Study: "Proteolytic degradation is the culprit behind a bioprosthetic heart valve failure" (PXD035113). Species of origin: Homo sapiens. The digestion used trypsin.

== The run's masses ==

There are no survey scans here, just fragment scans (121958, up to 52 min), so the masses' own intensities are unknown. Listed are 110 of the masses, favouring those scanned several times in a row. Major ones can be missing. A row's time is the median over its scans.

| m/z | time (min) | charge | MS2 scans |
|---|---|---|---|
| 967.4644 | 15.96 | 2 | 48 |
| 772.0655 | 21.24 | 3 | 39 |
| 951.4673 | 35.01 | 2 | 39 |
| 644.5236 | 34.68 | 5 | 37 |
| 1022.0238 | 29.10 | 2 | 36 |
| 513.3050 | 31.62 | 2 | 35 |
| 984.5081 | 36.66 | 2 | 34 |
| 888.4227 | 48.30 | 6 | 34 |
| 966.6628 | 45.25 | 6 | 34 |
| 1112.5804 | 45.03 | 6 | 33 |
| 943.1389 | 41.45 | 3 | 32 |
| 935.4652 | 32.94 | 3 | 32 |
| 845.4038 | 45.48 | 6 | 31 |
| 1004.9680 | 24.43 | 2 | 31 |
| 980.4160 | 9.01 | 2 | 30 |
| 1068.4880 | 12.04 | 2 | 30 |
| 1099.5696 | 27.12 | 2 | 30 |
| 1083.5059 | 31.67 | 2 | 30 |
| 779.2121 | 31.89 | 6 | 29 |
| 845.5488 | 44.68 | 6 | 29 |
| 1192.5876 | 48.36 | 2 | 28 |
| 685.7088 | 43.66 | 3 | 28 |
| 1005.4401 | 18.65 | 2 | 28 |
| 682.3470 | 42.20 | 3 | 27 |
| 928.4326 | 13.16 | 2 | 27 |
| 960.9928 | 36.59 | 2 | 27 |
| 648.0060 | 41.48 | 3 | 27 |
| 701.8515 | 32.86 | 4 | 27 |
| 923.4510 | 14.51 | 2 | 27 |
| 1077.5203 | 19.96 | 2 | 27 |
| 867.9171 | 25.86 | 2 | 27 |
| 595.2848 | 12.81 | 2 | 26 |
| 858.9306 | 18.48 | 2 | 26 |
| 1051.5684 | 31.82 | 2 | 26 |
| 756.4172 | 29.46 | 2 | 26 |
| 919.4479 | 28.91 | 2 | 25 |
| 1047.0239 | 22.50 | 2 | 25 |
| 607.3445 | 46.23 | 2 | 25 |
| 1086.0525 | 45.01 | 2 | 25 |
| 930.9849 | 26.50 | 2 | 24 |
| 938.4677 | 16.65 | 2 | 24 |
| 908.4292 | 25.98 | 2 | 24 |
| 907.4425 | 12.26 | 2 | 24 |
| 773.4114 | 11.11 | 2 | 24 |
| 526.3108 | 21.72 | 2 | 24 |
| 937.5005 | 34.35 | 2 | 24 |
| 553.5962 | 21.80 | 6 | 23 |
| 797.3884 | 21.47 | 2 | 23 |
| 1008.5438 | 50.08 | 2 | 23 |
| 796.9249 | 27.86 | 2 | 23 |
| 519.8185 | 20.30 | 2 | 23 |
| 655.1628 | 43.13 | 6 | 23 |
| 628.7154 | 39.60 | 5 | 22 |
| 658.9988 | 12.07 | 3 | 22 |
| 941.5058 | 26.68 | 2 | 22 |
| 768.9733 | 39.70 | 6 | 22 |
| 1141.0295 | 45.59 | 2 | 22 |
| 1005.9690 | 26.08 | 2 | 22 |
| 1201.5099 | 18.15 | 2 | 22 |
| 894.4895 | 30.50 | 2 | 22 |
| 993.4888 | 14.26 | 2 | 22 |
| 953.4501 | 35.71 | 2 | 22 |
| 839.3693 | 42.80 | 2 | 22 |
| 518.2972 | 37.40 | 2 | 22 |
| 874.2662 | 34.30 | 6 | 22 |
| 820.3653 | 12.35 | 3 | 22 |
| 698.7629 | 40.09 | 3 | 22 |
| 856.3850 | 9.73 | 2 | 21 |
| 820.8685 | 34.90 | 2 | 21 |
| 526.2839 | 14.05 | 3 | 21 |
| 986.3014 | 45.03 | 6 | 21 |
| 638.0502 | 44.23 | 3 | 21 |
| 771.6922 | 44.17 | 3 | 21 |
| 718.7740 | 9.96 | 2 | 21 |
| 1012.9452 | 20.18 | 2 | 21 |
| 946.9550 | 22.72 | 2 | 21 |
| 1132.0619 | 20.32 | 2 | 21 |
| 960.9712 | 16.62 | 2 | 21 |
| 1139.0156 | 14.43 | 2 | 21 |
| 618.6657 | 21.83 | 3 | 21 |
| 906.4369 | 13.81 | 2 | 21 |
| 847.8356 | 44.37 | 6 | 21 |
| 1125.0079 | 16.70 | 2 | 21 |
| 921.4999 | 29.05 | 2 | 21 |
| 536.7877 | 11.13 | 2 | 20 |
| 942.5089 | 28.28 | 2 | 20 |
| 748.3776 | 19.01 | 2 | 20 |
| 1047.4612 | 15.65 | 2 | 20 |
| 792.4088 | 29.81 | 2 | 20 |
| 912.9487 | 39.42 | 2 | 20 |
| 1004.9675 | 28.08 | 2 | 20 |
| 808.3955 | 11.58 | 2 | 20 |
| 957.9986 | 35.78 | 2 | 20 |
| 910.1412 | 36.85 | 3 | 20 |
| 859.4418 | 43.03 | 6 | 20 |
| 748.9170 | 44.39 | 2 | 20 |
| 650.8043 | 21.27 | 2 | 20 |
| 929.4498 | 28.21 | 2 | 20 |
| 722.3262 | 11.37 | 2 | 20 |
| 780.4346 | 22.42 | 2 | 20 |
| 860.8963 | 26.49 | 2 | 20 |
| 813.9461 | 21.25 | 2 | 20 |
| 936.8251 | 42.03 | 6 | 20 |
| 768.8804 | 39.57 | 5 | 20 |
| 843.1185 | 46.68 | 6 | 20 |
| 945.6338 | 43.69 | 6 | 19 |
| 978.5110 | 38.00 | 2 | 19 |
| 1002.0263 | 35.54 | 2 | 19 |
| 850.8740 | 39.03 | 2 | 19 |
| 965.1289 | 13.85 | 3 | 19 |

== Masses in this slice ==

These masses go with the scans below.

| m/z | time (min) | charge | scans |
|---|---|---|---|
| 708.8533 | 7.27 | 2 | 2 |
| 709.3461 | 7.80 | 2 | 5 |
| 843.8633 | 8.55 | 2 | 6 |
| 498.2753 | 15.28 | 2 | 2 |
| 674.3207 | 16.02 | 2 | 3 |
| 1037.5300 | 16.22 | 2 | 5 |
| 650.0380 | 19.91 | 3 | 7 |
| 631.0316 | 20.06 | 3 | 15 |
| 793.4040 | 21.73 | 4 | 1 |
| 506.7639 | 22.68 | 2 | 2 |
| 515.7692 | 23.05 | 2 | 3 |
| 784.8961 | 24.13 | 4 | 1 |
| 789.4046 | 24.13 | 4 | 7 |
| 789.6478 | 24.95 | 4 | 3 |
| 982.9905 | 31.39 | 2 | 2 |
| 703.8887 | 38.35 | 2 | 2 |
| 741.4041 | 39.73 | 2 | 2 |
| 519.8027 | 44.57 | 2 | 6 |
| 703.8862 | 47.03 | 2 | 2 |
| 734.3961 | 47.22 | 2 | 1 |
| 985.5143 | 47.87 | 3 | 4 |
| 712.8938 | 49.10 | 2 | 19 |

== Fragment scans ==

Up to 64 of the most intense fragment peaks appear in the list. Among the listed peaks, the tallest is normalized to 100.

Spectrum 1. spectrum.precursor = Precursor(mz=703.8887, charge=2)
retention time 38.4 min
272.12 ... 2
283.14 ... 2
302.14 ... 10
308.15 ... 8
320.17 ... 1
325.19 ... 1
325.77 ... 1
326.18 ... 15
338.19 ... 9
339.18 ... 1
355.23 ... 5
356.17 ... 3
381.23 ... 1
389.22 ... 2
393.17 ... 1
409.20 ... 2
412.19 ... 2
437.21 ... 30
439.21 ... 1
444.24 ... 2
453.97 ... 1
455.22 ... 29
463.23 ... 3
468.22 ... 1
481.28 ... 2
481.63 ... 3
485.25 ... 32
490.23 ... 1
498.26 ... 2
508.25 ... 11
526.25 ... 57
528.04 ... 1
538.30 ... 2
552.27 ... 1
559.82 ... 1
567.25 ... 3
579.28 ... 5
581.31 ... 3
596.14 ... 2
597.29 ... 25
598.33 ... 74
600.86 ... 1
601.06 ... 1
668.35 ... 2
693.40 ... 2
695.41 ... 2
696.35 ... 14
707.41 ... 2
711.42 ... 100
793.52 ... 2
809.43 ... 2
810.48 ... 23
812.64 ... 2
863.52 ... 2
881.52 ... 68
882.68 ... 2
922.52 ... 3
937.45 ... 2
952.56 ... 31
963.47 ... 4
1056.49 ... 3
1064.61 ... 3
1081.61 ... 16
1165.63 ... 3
Sequence: [-18.0106]-EITEAAVLLFYR (0.75); alternatively something else (0.25)
Annotated peaks: y2 = 338.19, y3 = 485.25, y4 = 598.33, y5 = 711.42, y6 = 810.48, y7 = 881.52, y8 = 952.56, y9 = 1081.61, b4 = 455.22, b5 = 526.25, b6 = 597.29, b7 = 696.35, b8 = 809.43, b9 = 922.52, y2-18 = 320.17, y3-17 = 468.22, y4-17 = 581.31, y10-17 = 1165.63, b3-18 = 308.15, b4-18 = 437.21, b5-18 = 508.25, b6-18 = 579.28, internal EAA = 272.12, internal TEA = 302.14

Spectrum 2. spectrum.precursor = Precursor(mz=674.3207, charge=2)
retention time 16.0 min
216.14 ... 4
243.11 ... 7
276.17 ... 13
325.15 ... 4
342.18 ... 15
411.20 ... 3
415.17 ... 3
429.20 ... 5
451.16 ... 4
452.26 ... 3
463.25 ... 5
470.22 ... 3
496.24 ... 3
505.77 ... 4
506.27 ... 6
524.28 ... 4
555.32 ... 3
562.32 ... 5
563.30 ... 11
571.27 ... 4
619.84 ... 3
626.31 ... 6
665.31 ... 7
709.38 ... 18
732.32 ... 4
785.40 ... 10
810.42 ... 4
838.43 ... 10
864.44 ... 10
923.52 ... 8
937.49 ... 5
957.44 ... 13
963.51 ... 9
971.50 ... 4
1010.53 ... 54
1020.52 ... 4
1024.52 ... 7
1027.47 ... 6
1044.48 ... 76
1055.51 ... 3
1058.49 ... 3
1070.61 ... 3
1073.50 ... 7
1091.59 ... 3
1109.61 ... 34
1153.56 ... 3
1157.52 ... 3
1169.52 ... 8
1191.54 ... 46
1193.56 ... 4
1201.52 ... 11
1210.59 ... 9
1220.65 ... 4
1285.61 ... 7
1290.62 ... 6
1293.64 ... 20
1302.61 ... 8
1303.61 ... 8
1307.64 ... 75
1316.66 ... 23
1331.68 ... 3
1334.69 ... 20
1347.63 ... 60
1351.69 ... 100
Sequence: [+57.0215]-VFSGDGKDFYR (0.30); alternatively something else (0.70)
Annotated peaks: y6 = 785.40, y8 = 957.44, y9 = 1044.48, y10 = 1191.54, y8-18^2 = 470.22, a2 = 276.17, precursor-18^2 = 665.31, precursor = 1347.63

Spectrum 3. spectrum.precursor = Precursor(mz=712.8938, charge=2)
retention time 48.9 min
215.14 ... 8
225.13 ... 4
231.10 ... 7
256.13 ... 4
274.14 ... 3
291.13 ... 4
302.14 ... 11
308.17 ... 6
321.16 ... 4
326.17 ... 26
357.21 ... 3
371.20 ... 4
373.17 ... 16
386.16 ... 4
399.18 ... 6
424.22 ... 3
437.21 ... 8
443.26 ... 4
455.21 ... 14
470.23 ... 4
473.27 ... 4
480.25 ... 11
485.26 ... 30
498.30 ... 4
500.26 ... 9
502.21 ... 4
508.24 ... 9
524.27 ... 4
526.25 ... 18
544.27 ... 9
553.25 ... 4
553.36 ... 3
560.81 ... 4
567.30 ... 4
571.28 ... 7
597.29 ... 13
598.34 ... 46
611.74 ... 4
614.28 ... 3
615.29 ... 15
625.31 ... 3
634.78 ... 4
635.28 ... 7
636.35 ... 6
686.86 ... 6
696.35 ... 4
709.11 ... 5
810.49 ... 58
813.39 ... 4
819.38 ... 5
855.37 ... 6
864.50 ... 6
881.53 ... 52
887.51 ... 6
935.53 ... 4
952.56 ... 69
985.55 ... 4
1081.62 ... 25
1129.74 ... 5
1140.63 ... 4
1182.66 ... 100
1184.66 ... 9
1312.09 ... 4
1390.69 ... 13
Sequence: EITEAAVLLFYR (0.99)
Annotated peaks: y3 = 485.26, y4 = 598.34, y6 = 810.49, y7 = 881.53, y8 = 952.56, y9 = 1081.62, y10 = 1182.66, b5 = 544.27, y7-17 = 864.50, y8-17 = 935.53, b2-18 = 225.13, b3-18 = 326.17, b5-18 = 526.25, b6-18 = 597.29, b7-18 = 696.35, a2 = 215.14, internal TEA = 302.14, internal TEAA = 373.17

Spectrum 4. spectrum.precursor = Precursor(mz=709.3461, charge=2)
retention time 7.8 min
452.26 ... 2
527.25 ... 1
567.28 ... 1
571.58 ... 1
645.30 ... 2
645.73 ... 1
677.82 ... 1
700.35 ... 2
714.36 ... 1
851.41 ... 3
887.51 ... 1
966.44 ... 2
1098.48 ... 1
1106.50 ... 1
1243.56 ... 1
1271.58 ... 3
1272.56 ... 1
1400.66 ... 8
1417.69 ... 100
Sequence: RSENINHN[+0.9840]SAFK (0.90)
Annotated peaks: y4 = 452.26, y5 = 567.28, b6 = 714.36, b7 = 851.41, b8 = 966.44, b9^2 = 527.25, b11 = 1271.58, y11-18 = 1243.56, b10-18 = 1106.50, precursor-18^2 = 700.35, precursor = 1417.69

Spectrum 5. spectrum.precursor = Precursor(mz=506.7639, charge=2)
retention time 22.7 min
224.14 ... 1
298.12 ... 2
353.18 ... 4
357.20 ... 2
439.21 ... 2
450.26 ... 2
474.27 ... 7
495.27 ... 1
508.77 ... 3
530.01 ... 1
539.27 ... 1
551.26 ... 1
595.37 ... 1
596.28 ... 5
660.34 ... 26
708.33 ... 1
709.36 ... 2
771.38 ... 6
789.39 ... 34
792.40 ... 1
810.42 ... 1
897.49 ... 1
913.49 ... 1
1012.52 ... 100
Sequence: QLE[-18.0106]WGLER (0.30); alternatively something else (0.70)
Annotated peaks: y4 = 474.27, y5 = 660.34, y6 = 771.38, b3 = 353.18, b4 = 539.27, b5 = 596.28, b6 = 709.36, b2-18 = 224.14, precursor = 1012.52

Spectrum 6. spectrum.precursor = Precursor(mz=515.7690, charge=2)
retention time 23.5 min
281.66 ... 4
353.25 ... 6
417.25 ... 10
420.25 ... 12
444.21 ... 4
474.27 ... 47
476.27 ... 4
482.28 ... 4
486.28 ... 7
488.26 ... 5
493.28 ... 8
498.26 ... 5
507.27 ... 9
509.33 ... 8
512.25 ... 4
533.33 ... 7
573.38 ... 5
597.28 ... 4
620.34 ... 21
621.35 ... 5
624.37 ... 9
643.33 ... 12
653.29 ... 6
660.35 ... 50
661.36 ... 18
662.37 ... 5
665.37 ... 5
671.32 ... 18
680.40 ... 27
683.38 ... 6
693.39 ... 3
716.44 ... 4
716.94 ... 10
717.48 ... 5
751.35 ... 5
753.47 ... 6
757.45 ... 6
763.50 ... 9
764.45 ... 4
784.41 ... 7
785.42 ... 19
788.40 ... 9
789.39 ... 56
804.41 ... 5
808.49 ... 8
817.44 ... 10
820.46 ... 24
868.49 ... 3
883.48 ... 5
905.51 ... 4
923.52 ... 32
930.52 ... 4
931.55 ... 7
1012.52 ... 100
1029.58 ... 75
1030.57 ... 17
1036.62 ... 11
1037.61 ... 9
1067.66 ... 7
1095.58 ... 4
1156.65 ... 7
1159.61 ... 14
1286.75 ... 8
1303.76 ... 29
Sequence: QLEWGLER (0.98)
Annotated peaks: y3 = 417.25, y4 = 474.27, y5 = 660.35, y6 = 789.39, y5-17 = 643.33, precursor-17^2 = 507.27
Another precursor seems to contribute: LKGPLLNKFLTTAK (3+), giving y4 = 420.25, y5 = 533.33, y6 = 680.40, y7 = 808.49

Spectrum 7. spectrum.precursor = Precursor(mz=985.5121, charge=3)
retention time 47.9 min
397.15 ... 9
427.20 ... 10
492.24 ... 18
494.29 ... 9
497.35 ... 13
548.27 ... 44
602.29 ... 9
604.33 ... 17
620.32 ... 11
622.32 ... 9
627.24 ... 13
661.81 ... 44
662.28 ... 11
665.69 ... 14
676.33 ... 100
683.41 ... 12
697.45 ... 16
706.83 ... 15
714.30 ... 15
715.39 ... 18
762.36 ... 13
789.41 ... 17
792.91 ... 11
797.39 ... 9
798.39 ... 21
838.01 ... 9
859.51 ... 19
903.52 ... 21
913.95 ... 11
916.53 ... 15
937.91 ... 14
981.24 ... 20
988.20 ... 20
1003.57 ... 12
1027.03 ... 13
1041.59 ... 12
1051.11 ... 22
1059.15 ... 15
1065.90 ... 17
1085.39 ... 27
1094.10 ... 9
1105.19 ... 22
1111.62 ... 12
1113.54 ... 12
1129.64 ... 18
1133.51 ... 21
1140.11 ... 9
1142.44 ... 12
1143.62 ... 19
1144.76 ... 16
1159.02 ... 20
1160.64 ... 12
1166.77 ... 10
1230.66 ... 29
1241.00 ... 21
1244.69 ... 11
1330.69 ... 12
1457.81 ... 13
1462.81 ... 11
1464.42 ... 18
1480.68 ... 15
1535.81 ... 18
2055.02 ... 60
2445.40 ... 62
Sequence: VETNM[+15.9949]AFSPFSIASLLTQVLLGAGENTK (0.60); alternatively something else (0.40)
Annotated peaks: y5 = 548.27, y7 = 676.33, y8 = 789.41, y11 = 1129.64, y12 = 1230.66, b6 = 662.28, y6-17 = 602.29, y11-18 = 1111.62, b14-18 = 1480.68

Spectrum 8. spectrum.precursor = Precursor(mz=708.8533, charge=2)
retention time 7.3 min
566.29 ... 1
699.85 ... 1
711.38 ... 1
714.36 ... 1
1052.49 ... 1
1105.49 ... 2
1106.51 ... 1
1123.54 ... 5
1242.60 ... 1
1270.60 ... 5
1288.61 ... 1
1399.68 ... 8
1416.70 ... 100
Against scan 4, this peptide measures about 0.99 Da lighter. Recurring here: scan 4's b6. Moved by the same mass: that scan's b11 to 1270.60, y5 to 566.29.
Sequence: RSENINHNSAFK (0.90)
Annotated peaks: y5 = 566.29, b6 = 714.36, b9 = 1052.49, b10 = 1123.54, b11 = 1270.60, y11-18 = 1242.60, b10-18 = 1105.49, b10-17 = 1106.51, precursor-18^2 = 699.85, precursor = 1416.70

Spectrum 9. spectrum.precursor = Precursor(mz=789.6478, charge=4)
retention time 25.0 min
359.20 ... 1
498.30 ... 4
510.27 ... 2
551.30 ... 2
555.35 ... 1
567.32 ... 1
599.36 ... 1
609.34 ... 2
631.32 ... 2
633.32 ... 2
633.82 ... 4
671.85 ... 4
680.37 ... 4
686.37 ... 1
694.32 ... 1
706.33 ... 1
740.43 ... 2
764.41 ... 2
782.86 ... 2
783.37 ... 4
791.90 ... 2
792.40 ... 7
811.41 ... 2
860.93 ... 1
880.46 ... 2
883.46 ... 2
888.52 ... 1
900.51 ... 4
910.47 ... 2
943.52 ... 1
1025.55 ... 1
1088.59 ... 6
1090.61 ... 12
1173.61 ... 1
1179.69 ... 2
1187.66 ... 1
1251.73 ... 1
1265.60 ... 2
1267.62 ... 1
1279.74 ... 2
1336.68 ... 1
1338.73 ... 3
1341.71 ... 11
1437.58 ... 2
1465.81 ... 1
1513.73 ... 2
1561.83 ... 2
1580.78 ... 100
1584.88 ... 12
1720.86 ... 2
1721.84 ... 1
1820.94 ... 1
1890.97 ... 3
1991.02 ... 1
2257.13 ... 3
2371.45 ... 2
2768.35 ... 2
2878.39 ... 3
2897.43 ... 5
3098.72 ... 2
Sequence: FLQEQ[+0.9840]GHRAEATTLHVAPQGTAMAVSTFR (0.40); alternatively FLQ[+0.9840]EQGHRAEATTLHVAPQGTAMAVSTFR (0.25); alternatively something else (0.35)
Annotated peaks (first sequence): y4 = 510.27, y5 = 609.34, y6 = 680.37, y7 = 811.41, y12^2 = 633.32, y13 = 1336.68, b14^2 = 792.40, b15 = 1720.86, b15^2 = 860.93, b16^2 = 910.47, b17 = 1890.97, y27-17 = 2878.39, b21-17 = 2257.13, b24-17^2 = 1265.60

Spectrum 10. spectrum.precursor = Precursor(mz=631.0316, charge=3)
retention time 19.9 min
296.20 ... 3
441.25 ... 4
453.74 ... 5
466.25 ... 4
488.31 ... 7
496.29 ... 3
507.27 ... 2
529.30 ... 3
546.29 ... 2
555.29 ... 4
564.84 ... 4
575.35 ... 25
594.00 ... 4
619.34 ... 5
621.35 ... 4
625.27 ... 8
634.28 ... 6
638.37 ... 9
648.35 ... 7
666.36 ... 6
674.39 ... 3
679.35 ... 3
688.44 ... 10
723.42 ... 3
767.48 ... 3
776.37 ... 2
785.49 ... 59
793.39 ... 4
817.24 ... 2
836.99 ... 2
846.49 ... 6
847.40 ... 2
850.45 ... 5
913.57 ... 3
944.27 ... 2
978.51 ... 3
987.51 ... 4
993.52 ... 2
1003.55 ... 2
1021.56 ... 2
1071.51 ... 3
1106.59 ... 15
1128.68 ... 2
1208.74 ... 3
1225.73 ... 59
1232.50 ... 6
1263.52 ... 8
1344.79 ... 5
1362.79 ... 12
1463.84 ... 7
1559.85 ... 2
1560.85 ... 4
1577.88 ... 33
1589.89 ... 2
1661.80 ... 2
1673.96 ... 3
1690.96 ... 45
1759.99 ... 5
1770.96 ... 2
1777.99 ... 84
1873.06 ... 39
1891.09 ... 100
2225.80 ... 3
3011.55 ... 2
Sequence: LSINTHPSQKPLSITVR (0.99)
Annotated peaks: y5 = 575.35, y6 = 688.44, y7 = 785.49, y8 = 913.57, y10 = 1128.68, y10^2 = 564.84, y11 = 1225.73, y12 = 1362.79, y13 = 1463.84, y14 = 1577.88, y15 = 1690.96, y16 = 1777.99, b5 = 529.30, b6 = 666.36, b8 = 850.45, b9 = 978.51, b10 = 1106.59, y7-18 = 767.48, y12-18 = 1344.79, y13-18^2 = 723.42, y14-18 = 1559.85, y14-17 = 1560.85, y15-18^2 = 836.99, y16-18 = 1759.99, b3-18 = 296.20, b6-18 = 648.35, precursor = 1891.09, internal PSQK = 441.25

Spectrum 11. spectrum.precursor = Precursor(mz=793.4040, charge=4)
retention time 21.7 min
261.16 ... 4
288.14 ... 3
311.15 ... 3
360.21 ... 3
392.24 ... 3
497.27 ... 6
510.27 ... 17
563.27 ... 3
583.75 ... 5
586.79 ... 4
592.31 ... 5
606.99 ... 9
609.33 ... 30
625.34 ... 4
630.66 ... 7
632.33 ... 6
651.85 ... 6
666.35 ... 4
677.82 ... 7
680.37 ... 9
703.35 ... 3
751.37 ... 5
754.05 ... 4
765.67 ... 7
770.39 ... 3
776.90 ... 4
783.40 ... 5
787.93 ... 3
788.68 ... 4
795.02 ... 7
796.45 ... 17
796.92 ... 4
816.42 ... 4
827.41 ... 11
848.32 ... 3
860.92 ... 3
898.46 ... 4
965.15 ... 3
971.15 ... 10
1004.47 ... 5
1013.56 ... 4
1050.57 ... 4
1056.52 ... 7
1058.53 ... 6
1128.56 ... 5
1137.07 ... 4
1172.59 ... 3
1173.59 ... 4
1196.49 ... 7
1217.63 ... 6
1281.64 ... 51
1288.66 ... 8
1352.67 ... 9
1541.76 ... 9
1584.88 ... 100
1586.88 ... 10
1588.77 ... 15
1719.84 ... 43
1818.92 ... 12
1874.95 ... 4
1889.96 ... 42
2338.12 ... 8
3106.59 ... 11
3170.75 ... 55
Sequence: FLQEQGHRAEATTLHVAPQGTAM[+15.9949]AVSTFR (0.90)
Annotated peaks: y4 = 510.27, y5 = 609.33, y6 = 680.37, y7 = 827.41, y8 = 898.46, y10 = 1056.52, y12 = 1281.64, y13 = 1352.67, y15 = 1588.77, b2 = 261.16, b6 = 703.35, b15 = 1719.84, b16 = 1818.92, b16^3 = 606.99, b17 = 1889.96, b17^3 = 630.66, b21^2 = 1137.07, b22^2 = 1172.59, y5-17 = 592.31, y12-64 = 1217.63, y13-64 = 1288.66, b14-17^2 = 783.40, b21-17^2 = 1128.56

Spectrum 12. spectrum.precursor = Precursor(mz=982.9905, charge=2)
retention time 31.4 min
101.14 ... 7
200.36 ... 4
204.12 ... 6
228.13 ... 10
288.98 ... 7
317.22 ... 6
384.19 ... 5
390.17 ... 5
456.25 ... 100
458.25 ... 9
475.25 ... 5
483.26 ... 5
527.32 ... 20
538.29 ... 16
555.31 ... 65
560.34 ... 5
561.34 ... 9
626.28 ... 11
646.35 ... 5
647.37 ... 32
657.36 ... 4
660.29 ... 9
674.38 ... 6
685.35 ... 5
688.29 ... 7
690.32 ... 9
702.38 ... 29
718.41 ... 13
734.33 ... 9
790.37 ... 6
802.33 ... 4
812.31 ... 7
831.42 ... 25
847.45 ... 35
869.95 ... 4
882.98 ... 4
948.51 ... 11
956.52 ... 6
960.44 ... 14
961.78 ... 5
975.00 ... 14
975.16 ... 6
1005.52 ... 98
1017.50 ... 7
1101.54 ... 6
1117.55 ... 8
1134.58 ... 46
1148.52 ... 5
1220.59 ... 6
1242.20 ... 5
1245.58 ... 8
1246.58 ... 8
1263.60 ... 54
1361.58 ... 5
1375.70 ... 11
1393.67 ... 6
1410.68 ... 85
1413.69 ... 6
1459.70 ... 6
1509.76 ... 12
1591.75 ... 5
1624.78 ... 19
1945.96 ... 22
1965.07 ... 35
Sequence: [+57.0215]-AVLDVFEEGTEASAATAVK (0.65); alternatively something else (0.35)
Annotated peaks: y3 = 317.22, y6 = 560.34, y7 = 647.37, y8 = 718.41, y9 = 847.45, y10 = 948.51, y11 = 1005.52, y12 = 1134.58, y13 = 1263.60, y14 = 1410.68, y15 = 1509.76, y16 = 1624.78, b2 = 228.13, b4 = 456.25, b5 = 555.31, b6 = 702.38, b7 = 831.42, b9 = 1017.50, y12-17 = 1117.55, y13-18 = 1245.58, y13-17 = 1246.58, y14-17 = 1393.67, a5 = 527.32, internal LDVF = 475.25

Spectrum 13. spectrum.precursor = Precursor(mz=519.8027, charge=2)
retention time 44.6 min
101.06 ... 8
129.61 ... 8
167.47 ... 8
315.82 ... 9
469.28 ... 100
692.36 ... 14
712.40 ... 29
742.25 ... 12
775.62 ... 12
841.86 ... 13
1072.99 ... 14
Sequence: unknown

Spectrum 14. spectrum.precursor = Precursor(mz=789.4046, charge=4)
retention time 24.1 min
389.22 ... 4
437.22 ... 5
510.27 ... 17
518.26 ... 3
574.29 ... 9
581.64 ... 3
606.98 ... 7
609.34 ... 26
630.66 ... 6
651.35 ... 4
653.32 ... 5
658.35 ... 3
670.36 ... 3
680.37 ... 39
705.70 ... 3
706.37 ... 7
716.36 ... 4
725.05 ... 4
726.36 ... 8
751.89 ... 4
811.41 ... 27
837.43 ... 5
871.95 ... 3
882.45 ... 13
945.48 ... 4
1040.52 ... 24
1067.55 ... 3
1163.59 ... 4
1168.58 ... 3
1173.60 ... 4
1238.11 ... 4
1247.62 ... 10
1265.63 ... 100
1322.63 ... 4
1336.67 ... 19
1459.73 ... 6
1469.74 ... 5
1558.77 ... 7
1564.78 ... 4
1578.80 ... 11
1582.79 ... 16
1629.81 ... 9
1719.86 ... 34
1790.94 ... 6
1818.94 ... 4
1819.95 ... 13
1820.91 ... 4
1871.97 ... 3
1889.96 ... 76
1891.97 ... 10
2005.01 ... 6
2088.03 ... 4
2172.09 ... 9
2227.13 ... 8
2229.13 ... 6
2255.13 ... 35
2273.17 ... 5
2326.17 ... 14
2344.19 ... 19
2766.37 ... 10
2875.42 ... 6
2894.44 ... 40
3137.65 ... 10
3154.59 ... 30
Relative to scan 11, this peptide measures about 16.00 Da lighter. Shared peaks include scan 11's b15, b16, b16^3, b17, b17^3, y4, y5 and y6. Moved by the same mass: that scan's y7 to 811.41, y8 to 882.45, y10 to 1040.52, y12 to 1265.63, y13 to 1336.67.
Sequence: FLQEQGHRAEATTLHVAPQGTAMAVSTFR (0.99)
Annotated peaks: y4 = 510.27, y5 = 609.34, y6 = 680.37, y7 = 811.41, y8 = 882.45, y10 = 1040.52, y11 = 1168.58, y12 = 1265.63, y13 = 1336.67, y20 = 2088.03, y26 = 2766.37, y27 = 2894.44, b3 = 389.22, b4 = 518.26, b9 = 1067.55, b14 = 1582.79, b15 = 1719.86, b16 = 1818.94, b16^3 = 606.98, b17 = 1889.96, b17^2 = 945.48, b17^3 = 630.66, b19^3 = 705.70, b20 = 2172.09, b21 = 2273.17, b22 = 2344.19, b23^2 = 1238.11, y12-18 = 1247.62, b13-18^2 = 726.36, b14-18 = 1564.78, b17-18 = 1871.97, b21-18 = 2255.13, b22-18 = 2326.17, b22-18^2 = 1163.59, precursor = 3154.59

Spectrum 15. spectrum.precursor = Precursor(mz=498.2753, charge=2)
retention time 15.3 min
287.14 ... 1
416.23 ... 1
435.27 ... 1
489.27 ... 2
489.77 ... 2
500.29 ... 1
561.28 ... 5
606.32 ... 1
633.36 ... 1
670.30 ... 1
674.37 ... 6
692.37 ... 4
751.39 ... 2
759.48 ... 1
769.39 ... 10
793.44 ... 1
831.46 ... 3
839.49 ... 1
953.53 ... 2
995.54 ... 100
Sequence: FRQELFR (0.60); alternatively something else (0.40)
Annotated peaks: y3 = 435.27, y5 = 692.37, b4 = 561.28, b5 = 674.37, y6-17 = 831.46, y6-17^2 = 416.23, precursor-18^2 = 489.27, precursor-17^2 = 489.77, precursor = 995.54

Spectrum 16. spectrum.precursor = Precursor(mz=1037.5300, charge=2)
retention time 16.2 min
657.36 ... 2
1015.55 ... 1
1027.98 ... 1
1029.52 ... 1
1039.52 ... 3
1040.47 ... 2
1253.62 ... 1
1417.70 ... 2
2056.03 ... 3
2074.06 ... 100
Sequence: [+57.0215]-TAKDALSSVQESQVAQQAR (0.20); alternatively TAK[+57.0215]DALSSVQESQVAQQAR (0.10); alternatively TAKD[+57.0215]ALSSVQESQVAQQAR (0.05); alternatively something else (0.65)
Annotated peaks (first sequence): y13 = 1417.70, b6 = 657.36, precursor = 2074.06

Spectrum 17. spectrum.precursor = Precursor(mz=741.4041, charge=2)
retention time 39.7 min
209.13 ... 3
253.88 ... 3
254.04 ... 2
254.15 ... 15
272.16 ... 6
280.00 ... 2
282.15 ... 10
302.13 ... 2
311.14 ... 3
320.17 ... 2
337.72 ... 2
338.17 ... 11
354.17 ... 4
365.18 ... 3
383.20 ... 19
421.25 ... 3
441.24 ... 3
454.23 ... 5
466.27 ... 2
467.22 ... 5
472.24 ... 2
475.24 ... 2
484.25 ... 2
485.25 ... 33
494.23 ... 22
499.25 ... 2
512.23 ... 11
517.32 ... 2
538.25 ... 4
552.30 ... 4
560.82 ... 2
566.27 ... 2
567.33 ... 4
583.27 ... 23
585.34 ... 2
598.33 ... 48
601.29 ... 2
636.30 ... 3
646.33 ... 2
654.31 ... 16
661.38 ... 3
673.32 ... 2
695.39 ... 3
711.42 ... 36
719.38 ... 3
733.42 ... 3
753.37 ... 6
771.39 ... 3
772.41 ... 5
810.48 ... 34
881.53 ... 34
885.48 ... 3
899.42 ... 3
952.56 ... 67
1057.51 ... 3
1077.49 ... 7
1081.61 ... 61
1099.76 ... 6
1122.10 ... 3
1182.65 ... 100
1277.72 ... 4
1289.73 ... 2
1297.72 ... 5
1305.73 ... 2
Sequence: E[+57.0215]ITEAAVLLFYR (0.45); alternatively [+57.0215]-EITEAAVLLFYR (0.25); alternatively something else (0.30)
Annotated peaks (first sequence): y3 = 485.25, y4 = 598.33, y5 = 711.42, y6 = 810.48, y7 = 881.53, y8 = 952.56, y9 = 1081.61, y10 = 1182.65, b5 = 601.29, b7 = 771.39, y11-18 = 1277.72, b2-18 = 282.15, b3-18 = 383.20, b4-18 = 512.23, b5-18 = 583.27, b6-18 = 654.31, b7-18 = 753.37, a2 = 272.16, internal TEA = 302.13, internal FY = 311.14

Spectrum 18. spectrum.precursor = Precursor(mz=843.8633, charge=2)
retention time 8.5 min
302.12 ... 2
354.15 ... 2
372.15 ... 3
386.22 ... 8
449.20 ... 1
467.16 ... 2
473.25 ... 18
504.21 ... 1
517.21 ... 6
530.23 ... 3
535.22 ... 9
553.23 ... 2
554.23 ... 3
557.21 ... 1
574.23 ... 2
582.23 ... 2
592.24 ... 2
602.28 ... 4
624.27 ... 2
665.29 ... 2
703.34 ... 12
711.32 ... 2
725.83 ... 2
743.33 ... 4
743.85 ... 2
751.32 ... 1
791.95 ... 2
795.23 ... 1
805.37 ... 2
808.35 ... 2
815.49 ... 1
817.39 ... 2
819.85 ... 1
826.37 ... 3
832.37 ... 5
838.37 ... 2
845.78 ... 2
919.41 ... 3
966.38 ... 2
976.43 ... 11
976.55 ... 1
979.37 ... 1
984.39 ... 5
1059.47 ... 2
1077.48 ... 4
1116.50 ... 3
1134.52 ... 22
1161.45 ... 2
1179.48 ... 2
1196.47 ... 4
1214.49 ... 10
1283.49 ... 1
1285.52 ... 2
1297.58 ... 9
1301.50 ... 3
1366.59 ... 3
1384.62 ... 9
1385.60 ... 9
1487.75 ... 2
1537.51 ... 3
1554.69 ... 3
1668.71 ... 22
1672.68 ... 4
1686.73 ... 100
Sequence: GGSTSYGTGSETESPRN (0.99)
Annotated peaks: y3 = 386.22, y4 = 473.25, y5 = 602.28, y6 = 703.34, y7 = 832.37, y8 = 919.41, y9 = 976.43, y10 = 1077.48, y11 = 1134.52, y12 = 1297.58, y13 = 1384.62, y14^2 = 743.33, b6 = 553.23, b11 = 984.39, b13 = 1214.49, b14 = 1301.50, b16 = 1554.69, y10-18 = 1059.47, y10-18^2 = 530.23, y11-18 = 1116.50, y13-18 = 1366.59, b5-18 = 372.15, b6-18 = 535.22, b7-18 = 592.24, b11-18 = 966.38, b13-18 = 1196.47, b14-18 = 1283.49, precursor = 1686.73

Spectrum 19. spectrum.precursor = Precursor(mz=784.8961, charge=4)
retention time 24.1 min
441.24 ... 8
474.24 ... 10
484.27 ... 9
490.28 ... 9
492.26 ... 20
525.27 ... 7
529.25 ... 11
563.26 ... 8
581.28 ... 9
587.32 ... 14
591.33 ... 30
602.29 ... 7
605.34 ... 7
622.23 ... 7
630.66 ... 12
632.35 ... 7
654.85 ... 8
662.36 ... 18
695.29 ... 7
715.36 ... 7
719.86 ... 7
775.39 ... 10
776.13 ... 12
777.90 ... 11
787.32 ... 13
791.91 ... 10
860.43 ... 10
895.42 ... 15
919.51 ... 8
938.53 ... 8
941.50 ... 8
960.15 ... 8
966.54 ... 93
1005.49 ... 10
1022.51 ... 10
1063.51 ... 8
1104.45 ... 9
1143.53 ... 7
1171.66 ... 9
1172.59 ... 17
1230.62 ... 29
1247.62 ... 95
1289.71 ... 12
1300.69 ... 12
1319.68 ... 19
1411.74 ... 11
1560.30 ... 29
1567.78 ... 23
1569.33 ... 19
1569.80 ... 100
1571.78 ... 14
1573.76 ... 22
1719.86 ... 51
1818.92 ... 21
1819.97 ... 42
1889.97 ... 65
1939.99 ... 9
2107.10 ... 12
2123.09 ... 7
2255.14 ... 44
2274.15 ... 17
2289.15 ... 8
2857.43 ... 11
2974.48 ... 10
Sequence: FLQEQGHRAEATTLHVAPQGTAMAVST[-18.0106]FR (0.20); alternatively FLQEQGHRAEATTLHVAPQGTAMAVS[-18.0106]TFR (0.20); alternatively something else (0.60)
Annotated peaks (first sequence): y4 = 492.26, y5 = 591.33, y6 = 662.36, y10 = 1022.51, y12 = 1247.62, y15^2 = 777.90, y27^4 = 719.86, b14^2 = 791.91, b15 = 1719.86, b15^2 = 860.43, b16 = 1818.92, b17 = 1889.97, b17^3 = 630.66, b22^2 = 1172.59, y4-18 = 474.24, y7-18 = 775.39, y10-17 = 1005.49, y12-17 = 1230.62, y21-18 = 2123.09, b9-18^2 = 525.27, b21-18 = 2255.14

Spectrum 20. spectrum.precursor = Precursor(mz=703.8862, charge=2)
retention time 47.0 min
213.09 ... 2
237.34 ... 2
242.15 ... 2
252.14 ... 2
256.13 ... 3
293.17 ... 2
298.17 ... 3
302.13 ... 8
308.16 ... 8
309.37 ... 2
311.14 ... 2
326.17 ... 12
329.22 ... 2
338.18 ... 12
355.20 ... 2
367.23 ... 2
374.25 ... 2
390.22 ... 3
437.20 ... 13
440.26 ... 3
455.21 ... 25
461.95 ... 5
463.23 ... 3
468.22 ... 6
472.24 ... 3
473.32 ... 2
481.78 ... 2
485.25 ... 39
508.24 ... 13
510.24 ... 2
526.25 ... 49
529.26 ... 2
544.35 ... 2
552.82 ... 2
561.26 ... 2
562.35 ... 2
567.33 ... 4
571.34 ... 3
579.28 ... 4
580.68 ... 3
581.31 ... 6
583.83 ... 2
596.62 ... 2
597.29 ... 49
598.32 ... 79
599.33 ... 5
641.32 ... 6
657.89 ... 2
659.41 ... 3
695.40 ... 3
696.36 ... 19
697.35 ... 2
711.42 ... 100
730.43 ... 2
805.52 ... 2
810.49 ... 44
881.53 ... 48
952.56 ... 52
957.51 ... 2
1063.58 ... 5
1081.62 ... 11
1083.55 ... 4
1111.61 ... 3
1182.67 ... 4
Compared with scan 3, the neutral mass is about 18.02 Da lighter. Recurring here: that scan's y3, y6, y7, y8, y9 and y10. Moved by the same mass: that scan's b5 to 526.25.
Sequence: [-18.0106]-EITEAAVLLFYR (0.75); alternatively something else (0.25)
Annotated peaks: y2 = 338.18, y3 = 485.25, y5 = 711.42, y6 = 810.49, y7 = 881.53, y8 = 952.56, y9 = 1081.62, y10 = 1182.67, b3 = 326.17, b4 = 455.21, b5 = 526.25, b6 = 597.29, b7 = 696.36, y3-17 = 468.22, y4-17 = 581.31, y9-18 = 1063.58, b3-18 = 308.16, b4-18 = 437.20, b5-18 = 508.24, b6-18 = 579.28, a3 = 298.17, internal AAV = 242.15, internal TEA = 302.13, internal FY = 311.14, internal VLLF = 473.32

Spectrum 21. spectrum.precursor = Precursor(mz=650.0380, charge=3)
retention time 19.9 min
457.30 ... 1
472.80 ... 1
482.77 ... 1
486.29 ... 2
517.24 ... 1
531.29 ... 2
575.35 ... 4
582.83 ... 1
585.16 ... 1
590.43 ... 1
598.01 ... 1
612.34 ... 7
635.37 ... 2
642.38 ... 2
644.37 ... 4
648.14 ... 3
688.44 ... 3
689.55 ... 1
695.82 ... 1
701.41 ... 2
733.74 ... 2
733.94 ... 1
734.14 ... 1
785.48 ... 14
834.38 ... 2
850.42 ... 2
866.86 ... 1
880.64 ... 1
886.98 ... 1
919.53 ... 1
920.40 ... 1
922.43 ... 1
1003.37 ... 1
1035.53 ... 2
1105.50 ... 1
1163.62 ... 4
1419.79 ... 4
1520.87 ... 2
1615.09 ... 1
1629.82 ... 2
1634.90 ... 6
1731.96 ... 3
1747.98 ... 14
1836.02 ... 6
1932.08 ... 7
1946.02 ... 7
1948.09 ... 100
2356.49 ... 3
Against scan 10, the neutral mass is about 57.02 Da heavier. Shared peaks include that scan's y5, y6 and y7. Shifted by that mass: that scan's b9 to 1035.53, b10 to 1163.62, y12 to 1419.79, y13 to 1520.87, y14 to 1634.90.
Sequence: LSINTH[+57.0215]PSQKPLSITVR (0.60); alternatively [+57.0215]-LSINTHPSQKPLSITVR (0.05); alternatively something else (0.35)
Annotated peaks (first sequence): y5 = 575.35, y6 = 688.44, y7 = 785.48, y8^2 = 457.30, y12 = 1419.79, y13 = 1520.87, y14 = 1634.90, y15 = 1747.98, b9 = 1035.53, b10 = 1163.62, y12-18^2 = 701.41, precursor-17^3 = 644.37

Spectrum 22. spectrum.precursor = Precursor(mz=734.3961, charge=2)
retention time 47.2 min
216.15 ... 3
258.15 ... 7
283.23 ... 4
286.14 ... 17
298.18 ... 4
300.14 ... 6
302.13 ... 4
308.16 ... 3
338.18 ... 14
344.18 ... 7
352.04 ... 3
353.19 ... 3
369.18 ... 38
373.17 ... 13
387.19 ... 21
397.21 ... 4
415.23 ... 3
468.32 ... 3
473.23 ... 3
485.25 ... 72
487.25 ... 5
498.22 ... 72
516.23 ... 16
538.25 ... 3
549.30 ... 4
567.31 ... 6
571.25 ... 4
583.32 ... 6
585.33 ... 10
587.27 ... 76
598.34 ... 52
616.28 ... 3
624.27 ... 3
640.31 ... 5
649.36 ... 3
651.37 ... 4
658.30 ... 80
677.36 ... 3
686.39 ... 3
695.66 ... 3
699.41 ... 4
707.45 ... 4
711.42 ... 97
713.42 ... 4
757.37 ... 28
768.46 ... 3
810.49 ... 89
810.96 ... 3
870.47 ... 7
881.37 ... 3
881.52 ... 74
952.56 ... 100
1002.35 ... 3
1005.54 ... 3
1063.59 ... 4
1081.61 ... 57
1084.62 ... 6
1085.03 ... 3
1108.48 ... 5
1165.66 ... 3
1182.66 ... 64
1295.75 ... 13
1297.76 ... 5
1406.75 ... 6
Against scan 3, the neutral mass is about 43.00 Da heavier. The peaks in common include scan 3's y3, y4, y6, y7, y8, y9 and y10. Moved by the same mass: that scan's b5 to 587.27.
Sequence: [+43.0058]-EITEAAVLLFYR (0.90)
Annotated peaks: y2 = 338.18, y3 = 485.25, y4 = 598.34, y5 = 711.42, y6 = 810.49, y7 = 881.52, y8 = 952.56, y9 = 1081.61, y10 = 1182.66, y11 = 1295.75, b2 = 286.14, b3 = 387.19, b4 = 516.23, b5 = 587.27, b6 = 658.30, b7 = 757.37, b8 = 870.47, y9-18 = 1063.59, y10-17^2 = 583.32, b3-18 = 369.18, b4-18 = 498.22, internal TEA = 302.13, internal ITE = 344.18, internal TEAA = 373.17

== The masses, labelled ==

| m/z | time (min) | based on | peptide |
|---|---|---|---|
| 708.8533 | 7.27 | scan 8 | RSENINHNSAFK |
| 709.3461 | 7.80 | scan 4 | RSENINHN[+0.9840]SAFK |
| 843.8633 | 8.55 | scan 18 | GGSTSYGTGSETESPRN |
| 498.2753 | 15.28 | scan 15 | FRQELFR (uncertain) |
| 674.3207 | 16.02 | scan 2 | [+57.0215]-VFSGDGKDFYR (only a guess) |
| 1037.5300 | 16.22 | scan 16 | [+57.0215]-TAKDALSSVQESQVAQQAR (only a guess) |
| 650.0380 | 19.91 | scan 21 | LSINTH[+57.0215]PSQKPLSITVR (uncertain) |
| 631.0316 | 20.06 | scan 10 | LSINTHPSQKPLSITVR |
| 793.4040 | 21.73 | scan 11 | FLQEQGHRAEATTLHVAPQGTAM[+15.9949]AVSTFR |
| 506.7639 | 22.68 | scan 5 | QLE[-18.0106]WGLER (only a guess) |
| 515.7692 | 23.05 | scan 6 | QLEWGLER |
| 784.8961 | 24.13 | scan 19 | FLQEQGHRAEATTLHVAPQGTAMAVST[-18.0106]FR (only a guess) |
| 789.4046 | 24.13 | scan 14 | FLQEQGHRAEATTLHVAPQGTAMAVSTFR |
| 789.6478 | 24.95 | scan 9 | FLQEQ[+0.9840]GHRAEATTLHVAPQGTAMAVSTFR (only a guess) |
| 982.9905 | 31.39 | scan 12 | [+57.0215]-AVLDVFEEGTEASAATAVK (uncertain) |
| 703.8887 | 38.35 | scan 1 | [-18.0106]-EITEAAVLLFYR (uncertain) |
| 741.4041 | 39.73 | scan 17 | E[+57.0215]ITEAAVLLFYR (only a guess) |
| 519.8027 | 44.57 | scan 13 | unlabelled |
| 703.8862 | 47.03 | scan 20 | [-18.0106]-EITEAAVLLFYR (uncertain) |
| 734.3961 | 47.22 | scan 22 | [+43.0058]-EITEAAVLLFYR |
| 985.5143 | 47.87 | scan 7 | VETNM[+15.9949]AFSPFSIASLLTQVLLGAGENTK (uncertain) |
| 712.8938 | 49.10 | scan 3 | EITEAAVLLFYR |